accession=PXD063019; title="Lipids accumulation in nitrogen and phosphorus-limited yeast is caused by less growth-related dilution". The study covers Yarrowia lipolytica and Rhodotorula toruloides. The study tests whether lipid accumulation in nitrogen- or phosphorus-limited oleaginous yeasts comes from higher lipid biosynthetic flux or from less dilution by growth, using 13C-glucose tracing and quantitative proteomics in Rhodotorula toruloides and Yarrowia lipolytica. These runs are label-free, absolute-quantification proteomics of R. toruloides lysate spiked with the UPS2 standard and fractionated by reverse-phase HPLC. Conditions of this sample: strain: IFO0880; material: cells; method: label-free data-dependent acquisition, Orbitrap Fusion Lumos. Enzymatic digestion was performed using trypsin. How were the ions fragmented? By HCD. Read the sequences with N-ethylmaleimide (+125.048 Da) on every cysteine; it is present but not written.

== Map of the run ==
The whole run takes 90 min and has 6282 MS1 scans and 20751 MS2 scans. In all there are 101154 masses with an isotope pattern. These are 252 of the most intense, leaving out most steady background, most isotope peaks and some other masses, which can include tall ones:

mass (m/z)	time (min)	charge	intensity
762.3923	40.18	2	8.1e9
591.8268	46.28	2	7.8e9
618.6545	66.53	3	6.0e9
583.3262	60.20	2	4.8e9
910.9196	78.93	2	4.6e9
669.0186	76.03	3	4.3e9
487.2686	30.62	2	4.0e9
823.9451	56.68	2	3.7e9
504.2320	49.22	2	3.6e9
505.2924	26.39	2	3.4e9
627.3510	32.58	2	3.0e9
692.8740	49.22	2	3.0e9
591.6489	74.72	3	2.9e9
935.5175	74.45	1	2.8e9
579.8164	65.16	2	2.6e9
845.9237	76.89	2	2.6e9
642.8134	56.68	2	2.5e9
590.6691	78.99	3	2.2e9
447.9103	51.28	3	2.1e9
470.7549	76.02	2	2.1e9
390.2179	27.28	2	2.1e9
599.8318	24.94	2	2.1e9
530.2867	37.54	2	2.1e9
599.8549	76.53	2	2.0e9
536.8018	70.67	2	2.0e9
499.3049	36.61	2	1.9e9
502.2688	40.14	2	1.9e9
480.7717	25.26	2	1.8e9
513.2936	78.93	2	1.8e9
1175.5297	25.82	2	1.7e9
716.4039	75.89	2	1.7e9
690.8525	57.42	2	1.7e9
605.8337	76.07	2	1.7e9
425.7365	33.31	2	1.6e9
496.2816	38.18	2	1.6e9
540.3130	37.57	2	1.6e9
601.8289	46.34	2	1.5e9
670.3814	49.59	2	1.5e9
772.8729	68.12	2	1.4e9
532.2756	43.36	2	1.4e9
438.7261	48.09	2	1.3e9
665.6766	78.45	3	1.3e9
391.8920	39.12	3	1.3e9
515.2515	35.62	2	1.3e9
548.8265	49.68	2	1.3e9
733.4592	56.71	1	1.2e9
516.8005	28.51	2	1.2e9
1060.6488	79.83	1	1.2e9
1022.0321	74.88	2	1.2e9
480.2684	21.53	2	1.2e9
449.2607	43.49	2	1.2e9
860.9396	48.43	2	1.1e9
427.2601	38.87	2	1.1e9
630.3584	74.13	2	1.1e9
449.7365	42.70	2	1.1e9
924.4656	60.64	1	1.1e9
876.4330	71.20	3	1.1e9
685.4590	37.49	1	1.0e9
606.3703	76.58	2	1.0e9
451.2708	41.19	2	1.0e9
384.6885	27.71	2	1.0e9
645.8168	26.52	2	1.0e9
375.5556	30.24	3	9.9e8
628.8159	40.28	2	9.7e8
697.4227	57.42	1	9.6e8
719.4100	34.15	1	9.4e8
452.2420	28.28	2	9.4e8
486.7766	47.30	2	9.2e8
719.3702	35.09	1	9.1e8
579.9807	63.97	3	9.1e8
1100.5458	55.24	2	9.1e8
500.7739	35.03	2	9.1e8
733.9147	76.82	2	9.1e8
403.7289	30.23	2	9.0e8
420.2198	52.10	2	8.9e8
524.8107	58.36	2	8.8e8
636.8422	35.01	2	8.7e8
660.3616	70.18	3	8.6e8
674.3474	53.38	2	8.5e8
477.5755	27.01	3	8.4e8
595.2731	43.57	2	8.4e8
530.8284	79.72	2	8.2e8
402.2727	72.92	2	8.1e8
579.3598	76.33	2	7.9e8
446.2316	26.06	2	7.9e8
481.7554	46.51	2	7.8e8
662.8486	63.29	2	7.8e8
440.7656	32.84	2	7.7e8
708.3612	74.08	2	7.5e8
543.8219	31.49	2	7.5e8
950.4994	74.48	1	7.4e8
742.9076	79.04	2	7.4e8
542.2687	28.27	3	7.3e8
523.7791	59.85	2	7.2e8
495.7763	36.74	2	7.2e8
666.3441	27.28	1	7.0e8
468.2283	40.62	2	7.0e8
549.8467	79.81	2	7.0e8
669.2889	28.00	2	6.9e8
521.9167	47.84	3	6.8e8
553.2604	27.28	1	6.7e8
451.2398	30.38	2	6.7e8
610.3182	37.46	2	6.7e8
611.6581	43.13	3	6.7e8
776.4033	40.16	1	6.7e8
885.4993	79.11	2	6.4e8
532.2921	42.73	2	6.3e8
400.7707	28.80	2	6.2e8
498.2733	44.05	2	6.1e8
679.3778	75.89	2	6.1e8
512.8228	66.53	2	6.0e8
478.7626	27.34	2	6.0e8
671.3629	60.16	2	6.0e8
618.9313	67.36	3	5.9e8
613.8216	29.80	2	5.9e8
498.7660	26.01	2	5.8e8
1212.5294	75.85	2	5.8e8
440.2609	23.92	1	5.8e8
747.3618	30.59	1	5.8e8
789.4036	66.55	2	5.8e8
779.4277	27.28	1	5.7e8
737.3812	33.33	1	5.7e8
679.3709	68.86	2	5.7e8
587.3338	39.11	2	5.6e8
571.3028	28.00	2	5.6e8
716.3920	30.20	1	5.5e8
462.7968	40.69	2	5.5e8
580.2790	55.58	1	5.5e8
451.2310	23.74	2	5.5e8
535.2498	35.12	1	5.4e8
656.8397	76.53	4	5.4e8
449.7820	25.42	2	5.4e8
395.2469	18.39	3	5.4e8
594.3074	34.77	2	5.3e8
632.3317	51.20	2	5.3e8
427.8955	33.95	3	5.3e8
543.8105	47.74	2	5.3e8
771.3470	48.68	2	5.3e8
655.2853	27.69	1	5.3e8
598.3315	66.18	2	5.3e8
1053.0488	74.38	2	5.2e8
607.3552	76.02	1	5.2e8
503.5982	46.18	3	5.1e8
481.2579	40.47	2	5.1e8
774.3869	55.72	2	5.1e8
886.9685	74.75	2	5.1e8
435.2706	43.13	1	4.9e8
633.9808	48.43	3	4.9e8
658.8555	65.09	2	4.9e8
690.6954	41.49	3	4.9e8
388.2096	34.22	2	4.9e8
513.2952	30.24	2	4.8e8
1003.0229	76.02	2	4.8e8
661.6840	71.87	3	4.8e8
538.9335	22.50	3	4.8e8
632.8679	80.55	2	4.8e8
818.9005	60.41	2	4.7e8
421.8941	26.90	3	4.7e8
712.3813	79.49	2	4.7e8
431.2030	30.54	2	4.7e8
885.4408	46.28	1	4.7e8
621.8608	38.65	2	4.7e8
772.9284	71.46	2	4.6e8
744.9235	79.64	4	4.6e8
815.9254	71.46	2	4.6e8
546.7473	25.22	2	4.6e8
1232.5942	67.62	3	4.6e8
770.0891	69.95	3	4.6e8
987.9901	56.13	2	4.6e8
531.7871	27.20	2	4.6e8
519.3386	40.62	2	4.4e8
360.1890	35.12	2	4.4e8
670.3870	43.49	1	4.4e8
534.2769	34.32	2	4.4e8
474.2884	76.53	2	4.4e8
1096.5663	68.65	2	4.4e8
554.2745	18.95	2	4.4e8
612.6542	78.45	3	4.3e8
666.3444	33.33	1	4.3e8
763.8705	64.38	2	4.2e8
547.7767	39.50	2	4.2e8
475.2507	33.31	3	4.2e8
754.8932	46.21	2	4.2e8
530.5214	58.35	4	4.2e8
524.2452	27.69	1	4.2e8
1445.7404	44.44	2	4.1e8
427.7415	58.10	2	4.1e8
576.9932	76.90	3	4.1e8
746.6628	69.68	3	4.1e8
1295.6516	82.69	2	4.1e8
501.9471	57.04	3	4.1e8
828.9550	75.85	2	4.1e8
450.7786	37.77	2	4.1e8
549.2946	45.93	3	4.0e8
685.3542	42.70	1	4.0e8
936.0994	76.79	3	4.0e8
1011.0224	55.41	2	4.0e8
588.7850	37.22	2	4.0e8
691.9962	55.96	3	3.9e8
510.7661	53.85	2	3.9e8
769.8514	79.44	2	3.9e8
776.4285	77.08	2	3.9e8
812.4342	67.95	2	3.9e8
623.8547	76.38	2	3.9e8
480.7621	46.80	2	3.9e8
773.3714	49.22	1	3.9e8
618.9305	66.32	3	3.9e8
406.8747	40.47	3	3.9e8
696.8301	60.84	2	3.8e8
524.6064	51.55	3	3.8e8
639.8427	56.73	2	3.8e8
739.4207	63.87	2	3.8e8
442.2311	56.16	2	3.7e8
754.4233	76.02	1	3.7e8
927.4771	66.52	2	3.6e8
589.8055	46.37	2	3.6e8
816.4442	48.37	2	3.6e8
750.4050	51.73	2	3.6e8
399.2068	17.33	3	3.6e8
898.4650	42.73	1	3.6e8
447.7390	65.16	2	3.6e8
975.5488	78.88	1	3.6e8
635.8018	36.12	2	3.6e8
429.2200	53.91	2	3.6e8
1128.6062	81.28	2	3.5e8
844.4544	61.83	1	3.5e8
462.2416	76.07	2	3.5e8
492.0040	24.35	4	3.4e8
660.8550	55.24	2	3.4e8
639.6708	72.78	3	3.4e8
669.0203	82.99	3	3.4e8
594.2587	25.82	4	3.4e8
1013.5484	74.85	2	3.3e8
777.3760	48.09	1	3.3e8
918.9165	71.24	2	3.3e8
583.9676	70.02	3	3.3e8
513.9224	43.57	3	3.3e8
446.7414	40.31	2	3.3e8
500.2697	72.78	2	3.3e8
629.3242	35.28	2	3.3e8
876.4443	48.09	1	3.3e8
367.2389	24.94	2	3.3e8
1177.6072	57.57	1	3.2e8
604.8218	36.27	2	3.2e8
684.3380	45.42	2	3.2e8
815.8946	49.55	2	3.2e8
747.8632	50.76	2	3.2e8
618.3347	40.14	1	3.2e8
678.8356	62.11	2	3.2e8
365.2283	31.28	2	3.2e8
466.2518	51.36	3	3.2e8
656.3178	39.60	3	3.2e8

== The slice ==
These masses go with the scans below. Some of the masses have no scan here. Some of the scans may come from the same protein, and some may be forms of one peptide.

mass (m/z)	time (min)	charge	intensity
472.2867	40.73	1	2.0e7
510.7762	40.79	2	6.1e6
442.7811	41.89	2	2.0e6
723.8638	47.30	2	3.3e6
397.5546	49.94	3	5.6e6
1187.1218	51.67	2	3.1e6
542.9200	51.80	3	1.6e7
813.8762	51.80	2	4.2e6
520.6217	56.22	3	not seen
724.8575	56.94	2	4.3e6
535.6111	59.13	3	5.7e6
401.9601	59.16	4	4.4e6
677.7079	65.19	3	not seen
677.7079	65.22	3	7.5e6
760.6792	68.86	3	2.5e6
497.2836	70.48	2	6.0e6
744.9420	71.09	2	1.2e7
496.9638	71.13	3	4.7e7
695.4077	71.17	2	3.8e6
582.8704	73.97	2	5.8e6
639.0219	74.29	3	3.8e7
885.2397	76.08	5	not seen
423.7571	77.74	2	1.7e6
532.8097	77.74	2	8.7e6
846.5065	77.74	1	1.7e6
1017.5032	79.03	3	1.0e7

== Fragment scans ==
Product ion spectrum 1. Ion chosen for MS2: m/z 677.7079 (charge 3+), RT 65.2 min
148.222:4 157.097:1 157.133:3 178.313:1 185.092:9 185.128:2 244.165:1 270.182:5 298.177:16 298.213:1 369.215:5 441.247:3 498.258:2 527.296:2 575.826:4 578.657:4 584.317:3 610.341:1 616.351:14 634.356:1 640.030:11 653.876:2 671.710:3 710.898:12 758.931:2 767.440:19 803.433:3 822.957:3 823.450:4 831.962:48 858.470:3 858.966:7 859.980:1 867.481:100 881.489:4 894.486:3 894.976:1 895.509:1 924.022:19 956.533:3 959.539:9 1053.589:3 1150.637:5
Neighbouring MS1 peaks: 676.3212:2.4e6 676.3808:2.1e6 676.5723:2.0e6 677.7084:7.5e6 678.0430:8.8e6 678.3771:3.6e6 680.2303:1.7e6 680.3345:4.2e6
Interpretation: (ac)-AALAELNRPPPFTRPNPK
ID confidence: firm, 99%
Protein: BY PROTMAP: gi|647395342|emb|CDR36677.1| RHTO0S02e05380g1_1 [Rhodosporidium toruloides] (FGENESH: predicted gene_8.323, A0A0K3CIY2)
Peaks accounted for: a2 at 157.097, int(AL-CO) at 157.133, b2 at 185.092, int(AL) at 185.128, y2 at 244.165, a3 at 270.182, b3 at 298.177, b4 at 369.215, b8++ at 441.247, b5 at 498.258, y9++ at 527.296, y10++ at 575.826, y15+++ at 578.657, y16+++ at 616.351, y17+++ at 640.030, y11++ at 653.876, prec-H2O+++ at 671.710, y12++ at 710.898, y13-NH3++ at 758.931, y13++ at 767.440, y14-H2O++ at 822.957, y14-NH3++ at 823.450, y14++ at 831.962, y15-H2O++ at 858.470, y15-NH3++ at 858.966, y15++ at 867.481, b8 at 881.489, b16++ at 894.486, y16++ at 924.022, y8 at 956.533, y17++ at 959.539, y9 at 1053.589, y10 at 1150.637

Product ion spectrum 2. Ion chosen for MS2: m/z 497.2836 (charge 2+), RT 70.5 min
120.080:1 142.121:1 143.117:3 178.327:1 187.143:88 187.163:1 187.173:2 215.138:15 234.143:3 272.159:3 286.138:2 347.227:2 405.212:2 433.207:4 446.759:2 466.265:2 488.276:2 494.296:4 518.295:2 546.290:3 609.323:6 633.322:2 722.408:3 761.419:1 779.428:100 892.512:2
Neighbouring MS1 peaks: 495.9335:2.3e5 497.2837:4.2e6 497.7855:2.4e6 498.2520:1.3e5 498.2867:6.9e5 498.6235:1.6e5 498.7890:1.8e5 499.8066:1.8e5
Interpretation: TIGIDFLSK
ID confidence: firm, 99%
Protein: RAS small monomeric GTPase Rab6 (Rt10032_c08g3525, A0A511KGL5)
Peaks accounted for: immonium F at 120.080, a2 at 187.143, b2 at 215.138, y2 at 234.143, b3 at 272.159, int(GID) at 286.138, y3 at 347.227, int(GIDF) at 433.207, y8++ at 446.759, prec-H2O++ at 488.276, y4 at 494.296, y5 at 609.323, y6 at 722.408, y7-H2O at 761.419, y7 at 779.428, y8 at 892.512

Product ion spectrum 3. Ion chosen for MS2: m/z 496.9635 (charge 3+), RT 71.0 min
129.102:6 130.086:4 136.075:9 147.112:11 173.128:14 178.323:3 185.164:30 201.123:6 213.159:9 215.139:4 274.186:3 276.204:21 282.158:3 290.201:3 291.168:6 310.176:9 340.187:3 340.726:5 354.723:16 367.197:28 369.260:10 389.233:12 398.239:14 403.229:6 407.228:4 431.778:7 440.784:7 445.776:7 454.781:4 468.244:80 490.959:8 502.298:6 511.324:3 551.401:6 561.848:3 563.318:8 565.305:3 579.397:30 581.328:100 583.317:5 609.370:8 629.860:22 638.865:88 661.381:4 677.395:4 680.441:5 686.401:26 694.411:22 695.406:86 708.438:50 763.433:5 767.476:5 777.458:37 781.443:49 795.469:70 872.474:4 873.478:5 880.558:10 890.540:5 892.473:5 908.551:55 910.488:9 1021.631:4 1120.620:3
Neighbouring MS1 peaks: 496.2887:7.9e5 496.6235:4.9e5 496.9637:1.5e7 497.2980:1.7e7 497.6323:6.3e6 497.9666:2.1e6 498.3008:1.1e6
Interpretation: VIRPLESLLTGYK
ID confidence: firm, 99%
Protein: H/ACA ribonucleoprotein complex subunit CBF5 (FGENESH: predicted gene_7.403, A0A0K3CHP3)
Peaks accounted for: y1-H2O at 129.102, y1-NH3 at 130.086, immonium Y at 136.075, y1 at 147.112, int(SL-CO) at 173.128, a2 at 185.164, int(SL) at 201.123, b2 at 213.159, int(LT) at 215.139, b5++ at 290.201, y5++ at 291.168, y2 at 310.176, int(PLE) at 340.187, b6++ at 354.723, y3 at 367.197, b3 at 369.260, b7-H2O++ at 389.233, b7++ at 398.239, b8-H2O++ at 445.776, b8++ at 454.781, y4 at 468.244, prec-H2O+++ at 490.959, b9++ at 511.324, a5 at 551.401, b10++ at 561.848, y5-H2O at 563.318, b5 at 579.397, y5 at 581.328, y11-H2O++ at 629.860, y11++ at 638.865, a6 at 680.441, y12-H2O++ at 686.401, y6 at 694.411, y12++ at 695.406, b6 at 708.438, y7-H2O at 763.433, a7 at 767.476, b7-H2O at 777.458, y7 at 781.443, b7 at 795.469, a8 at 880.558, b8-H2O at 890.540, y8-H2O at 892.473, b8 at 908.551, y8 at 910.488, b9 at 1021.631, y10 at 1120.620

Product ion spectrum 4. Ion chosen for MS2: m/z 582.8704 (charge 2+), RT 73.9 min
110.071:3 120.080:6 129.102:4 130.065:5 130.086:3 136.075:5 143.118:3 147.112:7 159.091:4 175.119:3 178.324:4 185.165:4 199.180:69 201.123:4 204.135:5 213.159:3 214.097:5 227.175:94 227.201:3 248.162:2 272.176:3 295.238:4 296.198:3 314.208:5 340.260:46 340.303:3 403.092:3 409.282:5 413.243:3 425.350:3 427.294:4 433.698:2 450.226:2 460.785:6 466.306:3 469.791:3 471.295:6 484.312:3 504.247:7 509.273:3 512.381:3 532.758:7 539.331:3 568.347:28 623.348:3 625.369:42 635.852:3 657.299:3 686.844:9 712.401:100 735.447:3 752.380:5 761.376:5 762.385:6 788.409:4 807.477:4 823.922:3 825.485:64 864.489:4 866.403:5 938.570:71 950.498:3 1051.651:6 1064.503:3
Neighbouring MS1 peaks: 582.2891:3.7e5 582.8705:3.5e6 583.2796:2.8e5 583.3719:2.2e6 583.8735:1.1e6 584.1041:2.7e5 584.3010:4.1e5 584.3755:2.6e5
Interpretation: ILLLSGPPGLGK
ID confidence: firm, 99%
Protein: BY PROTMAP: gi|647395342|emb|CDR36677.1| RHTO0S02e05380g1_1 [Rhodosporidium toruloides] (FGENESH: predicted gene_8.323, A0A0K3CIY2)
Peaks accounted for: y1-H2O at 129.102, y1-NH3 at 130.086, y1 at 147.112, a2 at 199.180, int(LS) at 201.123, y2 at 204.135, b2 at 227.175, int(LLS-H2O) at 296.198, int(LLS) at 314.208, b3 at 340.260, y9++ at 413.243, int(LLLS) at 427.294, y10-H2O++ at 460.785, y10++ at 469.791, y5 at 471.295, y6 at 568.347, y7 at 625.369, y8 at 712.401, y9-H2O at 807.477, y9 at 825.485, y10 at 938.570, y11 at 1051.651

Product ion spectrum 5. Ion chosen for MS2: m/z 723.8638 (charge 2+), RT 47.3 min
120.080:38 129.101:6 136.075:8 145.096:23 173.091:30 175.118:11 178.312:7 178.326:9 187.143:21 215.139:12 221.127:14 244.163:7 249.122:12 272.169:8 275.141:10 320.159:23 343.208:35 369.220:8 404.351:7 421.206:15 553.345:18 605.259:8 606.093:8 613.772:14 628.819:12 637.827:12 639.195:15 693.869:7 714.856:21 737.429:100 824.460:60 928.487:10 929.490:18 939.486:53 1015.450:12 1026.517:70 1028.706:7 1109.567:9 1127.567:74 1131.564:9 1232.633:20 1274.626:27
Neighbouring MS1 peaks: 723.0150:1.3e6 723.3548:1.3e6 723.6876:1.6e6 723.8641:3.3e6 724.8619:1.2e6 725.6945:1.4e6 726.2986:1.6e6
Interpretation: TAFTSDSPSPLPAR
ID confidence: firm, 99%
Protein: Proteophosphoglycan ppg4 (FGENESH: predicted gene_18.31, A0A0K3CPG4)
Peaks accounted for: immonium F at 120.080, a2 at 145.096, b2 at 173.091, y1 at 175.118, int(FT-CO) at 221.127, int(FT) at 249.122, b3 at 320.159, y3 at 343.208, y7++ at 369.220, b4 at 421.206, y5 at 553.345, b6-H2O at 605.259, y12-H2O++ at 628.819, y12++ at 637.827, prec-H2O++ at 714.856, y7 at 737.429, y8 at 824.460, y9 at 939.486, y10 at 1026.517, y11 at 1127.567, y12 at 1274.626

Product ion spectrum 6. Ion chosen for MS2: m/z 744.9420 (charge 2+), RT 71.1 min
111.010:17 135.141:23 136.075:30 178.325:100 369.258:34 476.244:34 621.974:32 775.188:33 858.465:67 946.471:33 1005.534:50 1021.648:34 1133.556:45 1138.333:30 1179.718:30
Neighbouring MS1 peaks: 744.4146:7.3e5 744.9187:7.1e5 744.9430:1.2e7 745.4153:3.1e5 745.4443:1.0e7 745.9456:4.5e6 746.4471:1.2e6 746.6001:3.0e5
Interpretation: VIRPLESLLTGYK
ID confidence: good, 90%
Protein: H/ACA ribonucleoprotein complex subunit CBF5 (FGENESH: predicted gene_7.403, A0A0K3CHP3)
Peaks accounted for: immonium Y at 136.075, b3 at 369.258, b9 at 1021.648, b11 at 1179.718

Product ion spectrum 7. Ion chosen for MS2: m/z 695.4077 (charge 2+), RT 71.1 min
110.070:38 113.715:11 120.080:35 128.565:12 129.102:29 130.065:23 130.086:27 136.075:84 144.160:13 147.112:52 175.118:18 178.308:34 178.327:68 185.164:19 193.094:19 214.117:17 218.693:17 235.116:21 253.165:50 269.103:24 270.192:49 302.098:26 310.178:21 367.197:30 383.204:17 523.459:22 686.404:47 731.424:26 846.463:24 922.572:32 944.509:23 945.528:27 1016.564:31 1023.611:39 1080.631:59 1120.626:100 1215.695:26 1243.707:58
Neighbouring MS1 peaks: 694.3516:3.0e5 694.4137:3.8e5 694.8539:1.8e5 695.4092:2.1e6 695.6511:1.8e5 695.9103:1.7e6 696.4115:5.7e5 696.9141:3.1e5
Relative to scan 3, the neutral mass is about 99.07 Da lighter. Recurring here: that scan's y1, y2, y3 and y10. Shifted by that mass: that scan's b3 to 270.192 (b2 here), b9 to 922.572 (b8 here).
Interpretation: IRPLESLLTGYK
ID confidence: good, 85%
Protein: H/ACA ribonucleoprotein complex subunit CBF5 (FGENESH: predicted gene_7.403, A0A0K3CHP3)
Peaks accounted for: y1-H2O at 129.102, y1-NH3 at 130.086, immonium Y at 136.075, y1 at 147.112, b2-NH3 at 253.165, b2 at 270.192, y2 at 310.178, y3 at 367.197, prec-H2O++ at 686.404, b8 at 922.572, b9 at 1023.611, b10 at 1080.631, y10 at 1120.626, b11 at 1243.707

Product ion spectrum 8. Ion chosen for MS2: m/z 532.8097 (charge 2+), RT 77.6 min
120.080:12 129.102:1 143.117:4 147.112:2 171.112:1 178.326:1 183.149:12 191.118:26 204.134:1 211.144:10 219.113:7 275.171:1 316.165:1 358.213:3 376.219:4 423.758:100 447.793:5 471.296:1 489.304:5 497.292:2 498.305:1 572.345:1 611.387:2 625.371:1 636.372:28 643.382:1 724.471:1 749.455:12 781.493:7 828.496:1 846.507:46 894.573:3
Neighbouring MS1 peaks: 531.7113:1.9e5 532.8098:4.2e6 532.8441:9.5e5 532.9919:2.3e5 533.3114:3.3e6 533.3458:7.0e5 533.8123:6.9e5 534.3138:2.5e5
Interpretation: AFPLFLTAGK
ID confidence: firm, 99%
Protein: Chitin synthase activator (AAT19DRAFT_11639, A0A2S9ZW51)
Peaks accounted for: immonium F at 120.080, y1-H2O at 129.102, y1 at 147.112, int(PL-CO) at 183.149, a2 at 191.118, y2 at 204.134, int(PL) at 211.144, b2 at 219.113, y3 at 275.171, b3 at 316.165, int(FPL) at 358.213, y4 at 376.219, y8++ at 423.758, y5-H2O at 471.296, y5 at 489.304, y9++ at 497.292, int(PLFLT) at 572.345, y6 at 636.372, int(PLFLTA) at 643.382, y7 at 749.455, y8-H2O at 828.496, y8 at 846.507

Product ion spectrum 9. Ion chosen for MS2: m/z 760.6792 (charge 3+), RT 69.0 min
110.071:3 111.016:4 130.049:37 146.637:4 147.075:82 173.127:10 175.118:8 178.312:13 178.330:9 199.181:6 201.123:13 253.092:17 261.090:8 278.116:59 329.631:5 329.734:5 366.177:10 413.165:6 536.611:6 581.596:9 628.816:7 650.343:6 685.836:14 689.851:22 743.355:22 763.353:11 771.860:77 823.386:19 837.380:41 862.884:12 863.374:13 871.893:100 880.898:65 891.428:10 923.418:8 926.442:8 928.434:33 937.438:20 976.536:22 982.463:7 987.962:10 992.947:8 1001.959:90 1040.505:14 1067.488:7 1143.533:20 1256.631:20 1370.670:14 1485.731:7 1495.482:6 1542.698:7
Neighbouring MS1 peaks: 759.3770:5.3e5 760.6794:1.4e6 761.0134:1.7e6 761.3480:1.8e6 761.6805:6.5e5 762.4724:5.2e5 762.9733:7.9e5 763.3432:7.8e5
Interpretation: DHITLRDYEINDGMSLEMQ
ID confidence: firm, 99%
Protein: Ubiquitin-like modifier HUB1 (AAT19DRAFT_16601, A0A061APN4)
Peaks accounted for: immonium H at 110.071, y1-NH3 at 130.049, y1 at 147.075, int(SL-CO) at 173.127, int(SL) at 201.123, b2 at 253.092, y2-NH3 at 261.090, y2 at 278.116, b3 at 366.177, b10++ at 628.816, b11++ at 685.836, b12++ at 743.355, b13-NH3++ at 763.353, b13++ at 771.860, b14++ at 837.380, b15-H2O++ at 871.893, b15++ at 880.898, b16-H2O++ at 928.434, b16++ at 937.438, b17-H2O++ at 992.947, b17++ at 1001.959, b18++ at 1067.488, b9 at 1143.533, b10 at 1256.631, b11 at 1370.670, b13 at 1542.698

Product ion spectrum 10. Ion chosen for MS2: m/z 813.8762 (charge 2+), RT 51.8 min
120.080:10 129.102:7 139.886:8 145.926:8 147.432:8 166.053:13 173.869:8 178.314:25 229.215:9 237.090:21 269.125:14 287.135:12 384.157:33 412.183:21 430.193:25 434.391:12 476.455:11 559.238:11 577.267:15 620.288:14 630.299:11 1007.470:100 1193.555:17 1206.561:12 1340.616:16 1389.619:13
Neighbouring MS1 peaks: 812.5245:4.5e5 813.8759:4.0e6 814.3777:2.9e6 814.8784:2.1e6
Interpretation: GTQFWPGQHVGCGK
ID confidence: tentative, 60%
Protein: Large ribosomal subunit protein bL27m (FGENESH: predicted gene_1.686, A0A0K3C8M2), if the peptide is right
Peaks accounted for: immonium F at 120.080, y1-H2O at 129.102, b3-H2O at 269.125, b3 at 287.135, b5 at 620.288, y9 at 1007.470, y10 at 1193.555, y11 at 1340.616

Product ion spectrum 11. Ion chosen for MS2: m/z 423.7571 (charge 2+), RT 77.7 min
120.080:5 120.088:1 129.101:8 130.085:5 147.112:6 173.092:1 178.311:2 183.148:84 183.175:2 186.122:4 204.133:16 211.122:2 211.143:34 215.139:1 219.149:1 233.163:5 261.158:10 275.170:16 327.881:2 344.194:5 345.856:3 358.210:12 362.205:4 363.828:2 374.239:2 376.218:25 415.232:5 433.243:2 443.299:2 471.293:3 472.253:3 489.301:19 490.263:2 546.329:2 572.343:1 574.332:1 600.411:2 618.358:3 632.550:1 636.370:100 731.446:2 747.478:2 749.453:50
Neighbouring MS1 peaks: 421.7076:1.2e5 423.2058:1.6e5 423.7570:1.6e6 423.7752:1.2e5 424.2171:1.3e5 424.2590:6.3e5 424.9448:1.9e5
Relative to scan 8, the neutral mass is about 218.11 Da lighter. The two peak together, so the shorter may have broken off the longer in the ion source. Shared peaks include that scan's y1, y2, y3, y4, y5, y6 and y7.
Interpretation: PLFLTAGK
ID confidence: firm, 99%
Protein: Chitin synthase activator (AAT19DRAFT_11639, A0A2S9ZW51)
Peaks accounted for: immonium F at 120.080, y1-H2O at 129.101, y1-NH3 at 130.085, y1 at 147.112, int(TA) at 173.092, a2 at 183.148, y2-H2O at 186.122, y2 at 204.133, b2 at 211.143, int(LT) at 215.139, int(LF-CO) at 233.163, int(LF) at 261.158, y3 at 275.170, int(FLT-H2O) at 344.194, b3 at 358.210, int(FLT) at 362.205, int(LFL) at 374.239, y4 at 376.218, int(FLTA) at 433.243, a4 at 443.299, b4 at 471.293, y5 at 489.301, b5 at 572.343, y6-H2O at 618.358, y6 at 636.370, y7-H2O at 731.446, y7 at 749.453

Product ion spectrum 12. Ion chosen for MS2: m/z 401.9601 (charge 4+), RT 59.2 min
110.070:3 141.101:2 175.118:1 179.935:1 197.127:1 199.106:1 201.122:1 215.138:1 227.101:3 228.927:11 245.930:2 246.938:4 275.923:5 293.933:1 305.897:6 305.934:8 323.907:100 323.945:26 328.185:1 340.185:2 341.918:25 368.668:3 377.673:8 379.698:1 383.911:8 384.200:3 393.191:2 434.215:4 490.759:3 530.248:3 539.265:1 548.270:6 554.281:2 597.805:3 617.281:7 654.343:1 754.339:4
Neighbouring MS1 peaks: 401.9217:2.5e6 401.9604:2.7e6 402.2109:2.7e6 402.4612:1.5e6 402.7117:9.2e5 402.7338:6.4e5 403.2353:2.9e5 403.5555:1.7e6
Interpretation: APELVDLIHSHSMR
ID confidence: firm, 99%
Protein: Ribulose-phosphate 3-epimerase (FGENESH: predicted gene_8.496, A0A0K3CK46)
Peaks accounted for: immonium H at 110.070, a2 at 141.101, y1 at 175.118, y6-H2O++ at 368.668, y6++ at 377.673, y13++++ at 384.200, y3 at 393.191, y7++ at 434.215, y8++ at 490.759, y4 at 530.248, y9-H2O++ at 539.265, y9++ at 548.270, y10++ at 597.805, y5 at 617.281, y11++ at 654.343, y6 at 754.339

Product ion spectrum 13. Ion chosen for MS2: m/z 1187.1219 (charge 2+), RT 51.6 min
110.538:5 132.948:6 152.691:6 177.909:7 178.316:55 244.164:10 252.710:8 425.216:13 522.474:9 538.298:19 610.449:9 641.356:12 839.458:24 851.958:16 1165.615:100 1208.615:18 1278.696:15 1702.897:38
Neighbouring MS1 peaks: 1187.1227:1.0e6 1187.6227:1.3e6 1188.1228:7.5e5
Interpretation: SVQGEGLPAQQIPTQPTPASAAPK
ID confidence: good, 90%
Protein: H/ACA ribonucleoprotein complex subunit CBF5 (FGENESH: predicted gene_7.403, A0A0K3CHP3)
Peaks accounted for: y2 at 244.164, int(PAQQI) at 538.298, y7 at 641.356, y9 at 839.458, y17++ at 851.958, y12 at 1165.615, b12 at 1208.615, y13 at 1278.696, y17 at 1702.897

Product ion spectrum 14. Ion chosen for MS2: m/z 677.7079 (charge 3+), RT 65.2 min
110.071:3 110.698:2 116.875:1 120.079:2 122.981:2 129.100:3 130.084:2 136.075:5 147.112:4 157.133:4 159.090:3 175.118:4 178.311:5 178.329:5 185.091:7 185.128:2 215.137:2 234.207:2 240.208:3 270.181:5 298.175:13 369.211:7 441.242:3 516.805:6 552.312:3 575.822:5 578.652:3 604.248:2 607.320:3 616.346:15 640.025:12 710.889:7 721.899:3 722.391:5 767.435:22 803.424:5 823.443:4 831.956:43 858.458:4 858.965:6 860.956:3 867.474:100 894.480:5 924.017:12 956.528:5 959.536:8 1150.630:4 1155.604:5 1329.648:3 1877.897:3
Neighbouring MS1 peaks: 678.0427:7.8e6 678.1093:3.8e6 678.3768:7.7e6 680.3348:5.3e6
The same precursor as scan 1 and at about the same time. Recurring here: that scan's y13++, y14++, y15++, y15+++, y16++, y16+++, y17++ and y17+++.
Interpretation: (ac)-AALAELNRPPPFTRPNPK
ID confidence: firm, 99%
Protein: BY PROTMAP: gi|647395342|emb|CDR36677.1| RHTO0S02e05380g1_1 [Rhodosporidium toruloides] (FGENESH: predicted gene_8.323, A0A0K3CIY2)
Peaks accounted for: immonium F at 120.079, y1-NH3 at 130.084, y1 at 147.112, int(AL-CO) at 157.133, b2 at 185.091, int(AL) at 185.128, a3 at 270.181, b3 at 298.175, b4 at 369.211, b8++ at 441.242, y10++ at 575.822, y15+++ at 578.652, y16+++ at 616.346, y17+++ at 640.025, b13++ at 710.889, y13++ at 767.435, y14-NH3++ at 823.443, y14++ at 831.956, y15-H2O++ at 858.458, y15-NH3++ at 858.965, y15++ at 867.474, b16++ at 894.480, y16++ at 924.017, y8 at 956.528, y17++ at 959.536, y10 at 1150.630, b11-NH3 at 1155.604

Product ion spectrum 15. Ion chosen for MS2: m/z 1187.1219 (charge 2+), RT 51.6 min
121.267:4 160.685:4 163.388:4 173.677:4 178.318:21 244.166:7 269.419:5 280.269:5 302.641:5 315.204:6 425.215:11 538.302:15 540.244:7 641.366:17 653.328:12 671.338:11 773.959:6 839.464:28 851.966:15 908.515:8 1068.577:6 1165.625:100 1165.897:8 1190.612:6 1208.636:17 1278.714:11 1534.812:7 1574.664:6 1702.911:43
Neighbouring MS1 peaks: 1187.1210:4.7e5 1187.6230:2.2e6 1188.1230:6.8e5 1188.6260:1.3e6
Same precursor as scan 13 and at about the same time. Recurring here: that scan's b12, y2, y7, y9, y12, y13, y17 and y17++.
Interpretation: SVQGEGLPAQQIPTQPTPASAAPK
ID confidence: good, 90%
Protein: H/ACA ribonucleoprotein complex subunit CBF5 (FGENESH: predicted gene_7.403, A0A0K3CHP3)
Peaks accounted for: y2 at 244.166, y3 at 315.204, int(PAQQ) at 425.215, int(PAQQI) at 538.302, b6-H2O at 540.244, y7 at 641.366, b7-H2O at 653.328, b7 at 671.338, y9 at 839.464, y17++ at 851.966, y18++ at 908.515, y11 at 1068.577, y12 at 1165.625, b12-H2O at 1190.612, b12 at 1208.636, y13 at 1278.714, b15 at 1534.812, y17 at 1702.911

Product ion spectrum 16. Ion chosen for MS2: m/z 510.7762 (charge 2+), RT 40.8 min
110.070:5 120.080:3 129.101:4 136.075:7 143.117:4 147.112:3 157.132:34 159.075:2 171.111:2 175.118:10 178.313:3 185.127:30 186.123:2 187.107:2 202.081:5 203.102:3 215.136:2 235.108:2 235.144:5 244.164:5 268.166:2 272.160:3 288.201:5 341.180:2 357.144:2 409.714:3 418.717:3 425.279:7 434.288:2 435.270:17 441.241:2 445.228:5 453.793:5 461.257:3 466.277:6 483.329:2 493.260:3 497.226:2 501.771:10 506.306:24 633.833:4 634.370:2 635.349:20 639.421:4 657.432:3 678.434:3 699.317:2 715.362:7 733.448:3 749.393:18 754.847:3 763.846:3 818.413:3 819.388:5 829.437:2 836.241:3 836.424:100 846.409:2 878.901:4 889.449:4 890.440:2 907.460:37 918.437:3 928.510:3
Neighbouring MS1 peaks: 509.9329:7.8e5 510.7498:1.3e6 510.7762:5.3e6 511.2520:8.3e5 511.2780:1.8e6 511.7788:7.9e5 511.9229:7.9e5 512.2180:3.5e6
Interpretation: LASNEAFIR
ID confidence: firm, 99%
Protein: Nuclear pore complex protein Nup85 (FGENESH: predicted gene_3.109, A0A0K3CAZ0)
Peaks accounted for: immonium F at 120.080, a2 at 157.132, int(AS) at 159.075, y1 at 175.118, b2 at 185.127, int(SN) at 202.081, a3 at 244.164, b3 at 272.160, y2 at 288.201, y7-H2O++ at 409.714, y7++ at 418.717, y3 at 435.270, y8-H2O++ at 445.228, prec-H2O++ at 501.771, y4 at 506.306, y5 at 635.349, y6 at 749.393, y7-H2O at 818.413, y7 at 836.424, y8-H2O at 889.449, y8-NH3 at 890.440, y8 at 907.460

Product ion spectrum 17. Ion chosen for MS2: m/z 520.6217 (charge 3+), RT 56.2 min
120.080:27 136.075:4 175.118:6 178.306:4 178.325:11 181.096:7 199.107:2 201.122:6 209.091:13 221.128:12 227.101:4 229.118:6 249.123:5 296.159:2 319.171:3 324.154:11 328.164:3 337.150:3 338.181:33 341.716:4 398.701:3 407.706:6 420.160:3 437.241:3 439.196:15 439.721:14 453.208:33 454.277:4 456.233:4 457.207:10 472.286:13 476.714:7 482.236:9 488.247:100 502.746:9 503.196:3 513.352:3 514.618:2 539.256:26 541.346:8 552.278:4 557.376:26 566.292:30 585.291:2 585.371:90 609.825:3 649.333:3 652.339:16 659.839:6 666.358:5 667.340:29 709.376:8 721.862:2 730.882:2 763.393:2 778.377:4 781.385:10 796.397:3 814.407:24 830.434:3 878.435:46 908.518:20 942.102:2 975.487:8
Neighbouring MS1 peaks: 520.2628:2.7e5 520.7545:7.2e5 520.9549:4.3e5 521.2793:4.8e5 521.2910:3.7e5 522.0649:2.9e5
Interpretation: RTLTIPPELGYGSR
ID confidence: firm, 99%
Protein: peptidylprolyl isomerase (FGENESH: predicted gene_8.368, A0A0K3CJ25)
Peaks accounted for: immonium Y at 136.075, y1 at 175.118, int(PE-CO) at 199.107, int(PE-H2O) at 209.091, int(PE) at 227.101, y3 at 319.171, int(PPE) at 324.154, b6++ at 341.716, int(IPPE) at 437.241, y8++ at 439.721, b4-H2O at 454.277, b4 at 472.286, y4 at 482.236, y9++ at 488.247, prec-H2O+++ at 514.618, y5 at 539.256, a5 at 557.376, b5 at 585.371, y6 at 652.339, y7 at 781.385, y8 at 878.435, b8 at 908.518, y9 at 975.487

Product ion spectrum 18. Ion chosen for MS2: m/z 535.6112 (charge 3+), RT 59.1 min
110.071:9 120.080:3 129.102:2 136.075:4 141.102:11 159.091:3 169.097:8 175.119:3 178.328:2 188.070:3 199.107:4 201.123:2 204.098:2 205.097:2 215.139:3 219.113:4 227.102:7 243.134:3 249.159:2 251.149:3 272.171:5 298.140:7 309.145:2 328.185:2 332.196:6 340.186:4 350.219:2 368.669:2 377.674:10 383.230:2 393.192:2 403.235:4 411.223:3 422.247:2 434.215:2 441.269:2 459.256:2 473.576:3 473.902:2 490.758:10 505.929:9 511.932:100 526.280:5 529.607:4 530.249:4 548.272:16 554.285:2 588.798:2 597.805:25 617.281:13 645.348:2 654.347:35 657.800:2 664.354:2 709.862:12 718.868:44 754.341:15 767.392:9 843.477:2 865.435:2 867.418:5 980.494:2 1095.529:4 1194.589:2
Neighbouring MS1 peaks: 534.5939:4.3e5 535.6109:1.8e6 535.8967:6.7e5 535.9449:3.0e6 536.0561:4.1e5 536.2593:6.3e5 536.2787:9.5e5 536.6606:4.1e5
Same neutral mass as scan 12, in a different charge state and at about the same time. Shared peaks include that scan's y5, y6, y6++, y7++, y8++, y9++, y10++ and y11++.
Interpretation: APELVDLIHSHSMR
ID confidence: firm, 99%
Protein: Ribulose-phosphate 3-epimerase (FGENESH: predicted gene_8.496, A0A0K3CK46)
Peaks accounted for: immonium H at 110.071, a2 at 141.102, b2 at 169.097, y1 at 175.119, int(PE-CO) at 199.107, int(EL-CO) at 215.139, int(PE) at 227.102, int(EL) at 243.134, int(IH) at 251.149, b3 at 298.140, y5++ at 309.145, int(LVD) at 328.185, int(PEL) at 340.186, y6-H2O++ at 368.669, y6++ at 377.674, a4 at 383.230, y3 at 393.192, b4 at 411.223, y7++ at 434.215, int(LVDL) at 441.269, y8++ at 490.758, y13+++ at 511.932, prec-H2O+++ at 529.607, y4 at 530.249, y9++ at 548.272, int(PELVD) at 554.285, y10-H2O++ at 588.798, y10++ at 597.805, y5 at 617.281, y11-H2O++ at 645.348, y11++ at 654.347, y12-H2O++ at 709.862, y12++ at 718.868, y6 at 754.341, y13++ at 767.392, y7 at 867.418, y9 at 1095.529

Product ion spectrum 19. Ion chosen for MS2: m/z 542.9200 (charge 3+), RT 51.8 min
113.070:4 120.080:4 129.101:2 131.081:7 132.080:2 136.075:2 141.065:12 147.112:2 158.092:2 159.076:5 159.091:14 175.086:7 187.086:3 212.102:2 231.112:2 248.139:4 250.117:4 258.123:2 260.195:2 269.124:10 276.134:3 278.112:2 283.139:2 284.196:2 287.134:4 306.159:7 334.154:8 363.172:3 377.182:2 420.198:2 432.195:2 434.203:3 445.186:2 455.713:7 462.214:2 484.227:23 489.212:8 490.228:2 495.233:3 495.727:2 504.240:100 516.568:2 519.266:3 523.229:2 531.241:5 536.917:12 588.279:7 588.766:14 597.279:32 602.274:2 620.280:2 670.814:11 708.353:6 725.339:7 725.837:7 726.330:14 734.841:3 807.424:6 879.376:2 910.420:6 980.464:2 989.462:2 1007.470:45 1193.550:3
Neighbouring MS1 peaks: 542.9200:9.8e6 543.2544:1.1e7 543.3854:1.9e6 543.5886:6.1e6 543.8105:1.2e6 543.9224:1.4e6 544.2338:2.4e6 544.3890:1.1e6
Interpretation: GTQFWPGQHVGCGK
ID confidence: firm, 99%
Protein: Large ribosomal subunit protein bL27m (FGENESH: predicted gene_1.686, A0A0K3C8M2)
Peaks accounted for: immonium F at 120.080, y1-H2O at 129.101, a2 at 131.081, b2-H2O at 141.065, y1 at 147.112, b2 at 159.076, immonium W at 159.091, int(QF-CO) at 248.139, b3-H2O at 269.124, int(QF) at 276.134, int(PGQ) at 283.139, b3 at 287.134, int(FW-CO) at 306.159, int(FW) at 334.154, y6++ at 363.172, int(TQF) at 377.182, int(PGQH) at 420.198, y3 at 432.195, b4 at 434.203, y8++ at 455.713, int(QFW) at 462.214, y4 at 489.212, y12+++ at 490.228, y9-NH3++ at 495.727, y9++ at 504.240, int(PGQHV) at 519.266, prec-H2O+++ at 536.917, y5 at 588.279, y10-NH3++ at 588.766, y10++ at 597.279, b5-H2O at 602.274, b5 at 620.280, y11++ at 670.814, y6 at 725.339, y12-NH3++ at 726.330, y12++ at 734.841, y8 at 910.420, y9 at 1007.470, y10 at 1193.550

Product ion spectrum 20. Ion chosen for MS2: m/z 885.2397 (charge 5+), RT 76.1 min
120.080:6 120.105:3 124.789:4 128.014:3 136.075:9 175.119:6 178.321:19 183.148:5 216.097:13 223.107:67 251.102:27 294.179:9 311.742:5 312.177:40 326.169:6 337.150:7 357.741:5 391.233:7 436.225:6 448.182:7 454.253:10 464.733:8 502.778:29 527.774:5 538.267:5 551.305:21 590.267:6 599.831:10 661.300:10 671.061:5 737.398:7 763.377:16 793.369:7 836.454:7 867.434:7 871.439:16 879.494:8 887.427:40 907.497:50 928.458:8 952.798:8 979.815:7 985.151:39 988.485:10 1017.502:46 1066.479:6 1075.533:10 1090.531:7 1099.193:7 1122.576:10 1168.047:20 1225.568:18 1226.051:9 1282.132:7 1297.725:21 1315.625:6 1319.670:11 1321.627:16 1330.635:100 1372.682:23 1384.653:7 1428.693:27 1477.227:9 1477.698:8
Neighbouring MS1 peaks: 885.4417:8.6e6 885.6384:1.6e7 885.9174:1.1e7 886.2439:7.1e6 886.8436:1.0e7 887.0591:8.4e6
Interpretation: SYSQPSAVRPEVAPPPVPLDYNLRPMQQGGDFGPLAYDHR
ID confidence: good, 90%
Protein: Chitin synthase activator (AAT19DRAFT_11639, A0A2S9ZW51)
Peaks accounted for: immonium F at 120.080, immonium Y at 136.075, y1 at 175.119, int(SQ) at 216.097, a2 at 223.107, b2 at 251.102, int(PPV) at 294.179, y2 at 312.177, int(PEV) at 326.169, int(PPPV) at 391.233, y7++ at 436.225, b4-H2O at 448.182, y8++ at 464.733, y9++ at 538.267, y4 at 590.267, y5 at 661.300, y7 at 871.439, y23+++ at 887.427, y8 at 928.458, y25+++ at 952.798, y26+++ at 985.151, y27+++ at 1017.502, y9 at 1075.533, y20++ at 1168.047, y21++ at 1225.568, y36+++ at 1319.670, y23-H2O++ at 1321.627, y23++ at 1330.635, b13 at 1372.682, y25++ at 1428.693, y26++ at 1477.227

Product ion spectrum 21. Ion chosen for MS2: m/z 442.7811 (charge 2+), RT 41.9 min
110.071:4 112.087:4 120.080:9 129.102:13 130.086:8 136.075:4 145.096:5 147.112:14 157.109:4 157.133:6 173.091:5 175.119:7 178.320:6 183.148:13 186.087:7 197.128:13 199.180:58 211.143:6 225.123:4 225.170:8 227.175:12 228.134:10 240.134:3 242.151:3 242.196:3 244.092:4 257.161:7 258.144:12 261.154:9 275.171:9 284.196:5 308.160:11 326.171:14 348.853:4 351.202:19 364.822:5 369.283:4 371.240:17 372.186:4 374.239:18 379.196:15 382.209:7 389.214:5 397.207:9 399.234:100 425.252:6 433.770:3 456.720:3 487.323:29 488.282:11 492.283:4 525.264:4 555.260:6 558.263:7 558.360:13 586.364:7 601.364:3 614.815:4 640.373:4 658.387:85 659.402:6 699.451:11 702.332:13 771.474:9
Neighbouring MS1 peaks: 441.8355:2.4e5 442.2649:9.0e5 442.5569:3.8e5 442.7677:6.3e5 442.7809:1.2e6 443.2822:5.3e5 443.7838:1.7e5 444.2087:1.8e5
Interpretation: LIGIVQNK
ID confidence: firm, 99%
Protein: Large ribosomal subunit protein bL27m (FGENESH: predicted gene_1.686, A0A0K3C8M2)
Peaks accounted for: y1-H2O at 129.102, y1-NH3 at 130.086, y1 at 147.112, a2 at 199.180, b2 at 227.175, y2 at 261.154, b3 at 284.196, y3-NH3 at 372.186, y3 at 389.214, prec-H2O++ at 433.770, y4 at 488.282, y5 at 601.364, y6 at 658.387, y7 at 771.474

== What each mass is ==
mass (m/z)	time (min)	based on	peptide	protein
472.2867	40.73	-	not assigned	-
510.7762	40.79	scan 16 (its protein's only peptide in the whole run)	LASNEAFIR	Nuclear pore complex protein Nup85 (A0A0K3CAZ0) (rests on one peptide)
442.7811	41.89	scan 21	LIGIVQNK	Large ribosomal subunit protein bL27m (A0A0K3C8M2)
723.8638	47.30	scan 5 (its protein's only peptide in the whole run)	TAFTSDSPSPLPAR	Proteophosphoglycan ppg4 (A0A0K3CPG4) (rests on one peptide)
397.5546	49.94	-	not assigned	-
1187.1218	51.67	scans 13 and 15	SVQGEGLPAQQIPTQPTPASAAPK	H/ACA ribonucleoprotein complex subunit CBF5 (A0A0K3CHP3)
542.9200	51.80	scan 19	GTQFWPGQHVGCGK	Large ribosomal subunit protein bL27m (A0A0K3C8M2)
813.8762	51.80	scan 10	GTQFWPGQHVGCGK (uncertain)	Large ribosomal subunit protein bL27m (A0A0K3C8M2), if the peptide is right
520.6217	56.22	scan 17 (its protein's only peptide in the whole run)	RTLTIPPELGYGSR	peptidylprolyl isomerase (A0A0K3CJ25) (rests on one peptide)
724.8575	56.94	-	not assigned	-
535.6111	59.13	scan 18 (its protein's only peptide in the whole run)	APELVDLIHSHSMR	Ribulose-phosphate 3-epimerase (A0A0K3CK46) (rests on one peptide)
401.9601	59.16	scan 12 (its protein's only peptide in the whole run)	APELVDLIHSHSMR	Ribulose-phosphate 3-epimerase (A0A0K3CK46) (rests on one peptide)
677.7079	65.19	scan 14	(ac)-AALAELNRPPPFTRPNPK	BY PROTMAP: gi|647395342|emb|CDR36677.1| RHTO0S02e05380g1_1 [Rhodosporidium toruloides] (A0A0K3CIY2)
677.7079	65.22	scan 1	(ac)-AALAELNRPPPFTRPNPK	BY PROTMAP: gi|647395342|emb|CDR36677.1| RHTO0S02e05380g1_1 [Rhodosporidium toruloides] (A0A0K3CIY2)
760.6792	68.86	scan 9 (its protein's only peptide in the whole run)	DHITLRDYEINDGMSLEMQ	Ubiquitin-like modifier HUB1 (A0A061APN4) (rests on one peptide)
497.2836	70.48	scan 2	TIGIDFLSK	RAS small monomeric GTPase Rab6 (A0A511KGL5)
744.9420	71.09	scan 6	VIRPLESLLTGYK	H/ACA ribonucleoprotein complex subunit CBF5 (A0A0K3CHP3)
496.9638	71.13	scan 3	VIRPLESLLTGYK	H/ACA ribonucleoprotein complex subunit CBF5 (A0A0K3CHP3)
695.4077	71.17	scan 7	IRPLESLLTGYK	H/ACA ribonucleoprotein complex subunit CBF5 (A0A0K3CHP3)
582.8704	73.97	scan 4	ILLLSGPPGLGK	BY PROTMAP: gi|647395342|emb|CDR36677.1| RHTO0S02e05380g1_1 [Rhodosporidium toruloides] (A0A0K3CIY2)
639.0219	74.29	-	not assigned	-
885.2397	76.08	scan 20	SYSQPSAVRPEVAPPPVPLDYNLRPMQQGGDFGPLAYDHR	Chitin synthase activator (A0A2S9ZW51)
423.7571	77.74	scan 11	PLFLTAGK	Chitin synthase activator (A0A2S9ZW51)
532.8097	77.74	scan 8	AFPLFLTAGK	Chitin synthase activator (A0A2S9ZW51)
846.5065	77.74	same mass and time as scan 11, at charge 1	PLFLTAGK	Chitin synthase activator (A0A2S9ZW51)
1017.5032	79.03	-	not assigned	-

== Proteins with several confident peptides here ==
- Scans 1, 4 and 14: 2 peptides of BY PROTMAP: gi|647395342|emb|CDR36677.1| RHTO0S02e05380g1_1 [Rhodosporidium toruloides] (FGENESH: predicted gene_8.323, A0A0K3CIY2). These scans cover residues 2-19 and 356-367 of its 936 residues.
- Scans 3, 6, 7, 13 and 15: 3 peptides of H/ACA ribonucleoprotein complex subunit CBF5 (FGENESH: predicted gene_7.403, A0A0K3CHP3). These scans cover residues 259-271 and 394-417 of its 490 residues.
- Scans 8, 11 and 20: 3 peptides of Chitin synthase activator (AAT19DRAFT_11639, A0A2S9ZW51). These scans cover residues 353-362 and 709-748 of its 832 residues.
- Scans 19 and 21: 2 peptides of Large ribosomal subunit protein bL27m (FGENESH: predicted gene_1.686, A0A0K3C8M2). These scans cover residues 78-91 and 117-124 of its 197 residues. Scan 10 may belong here too.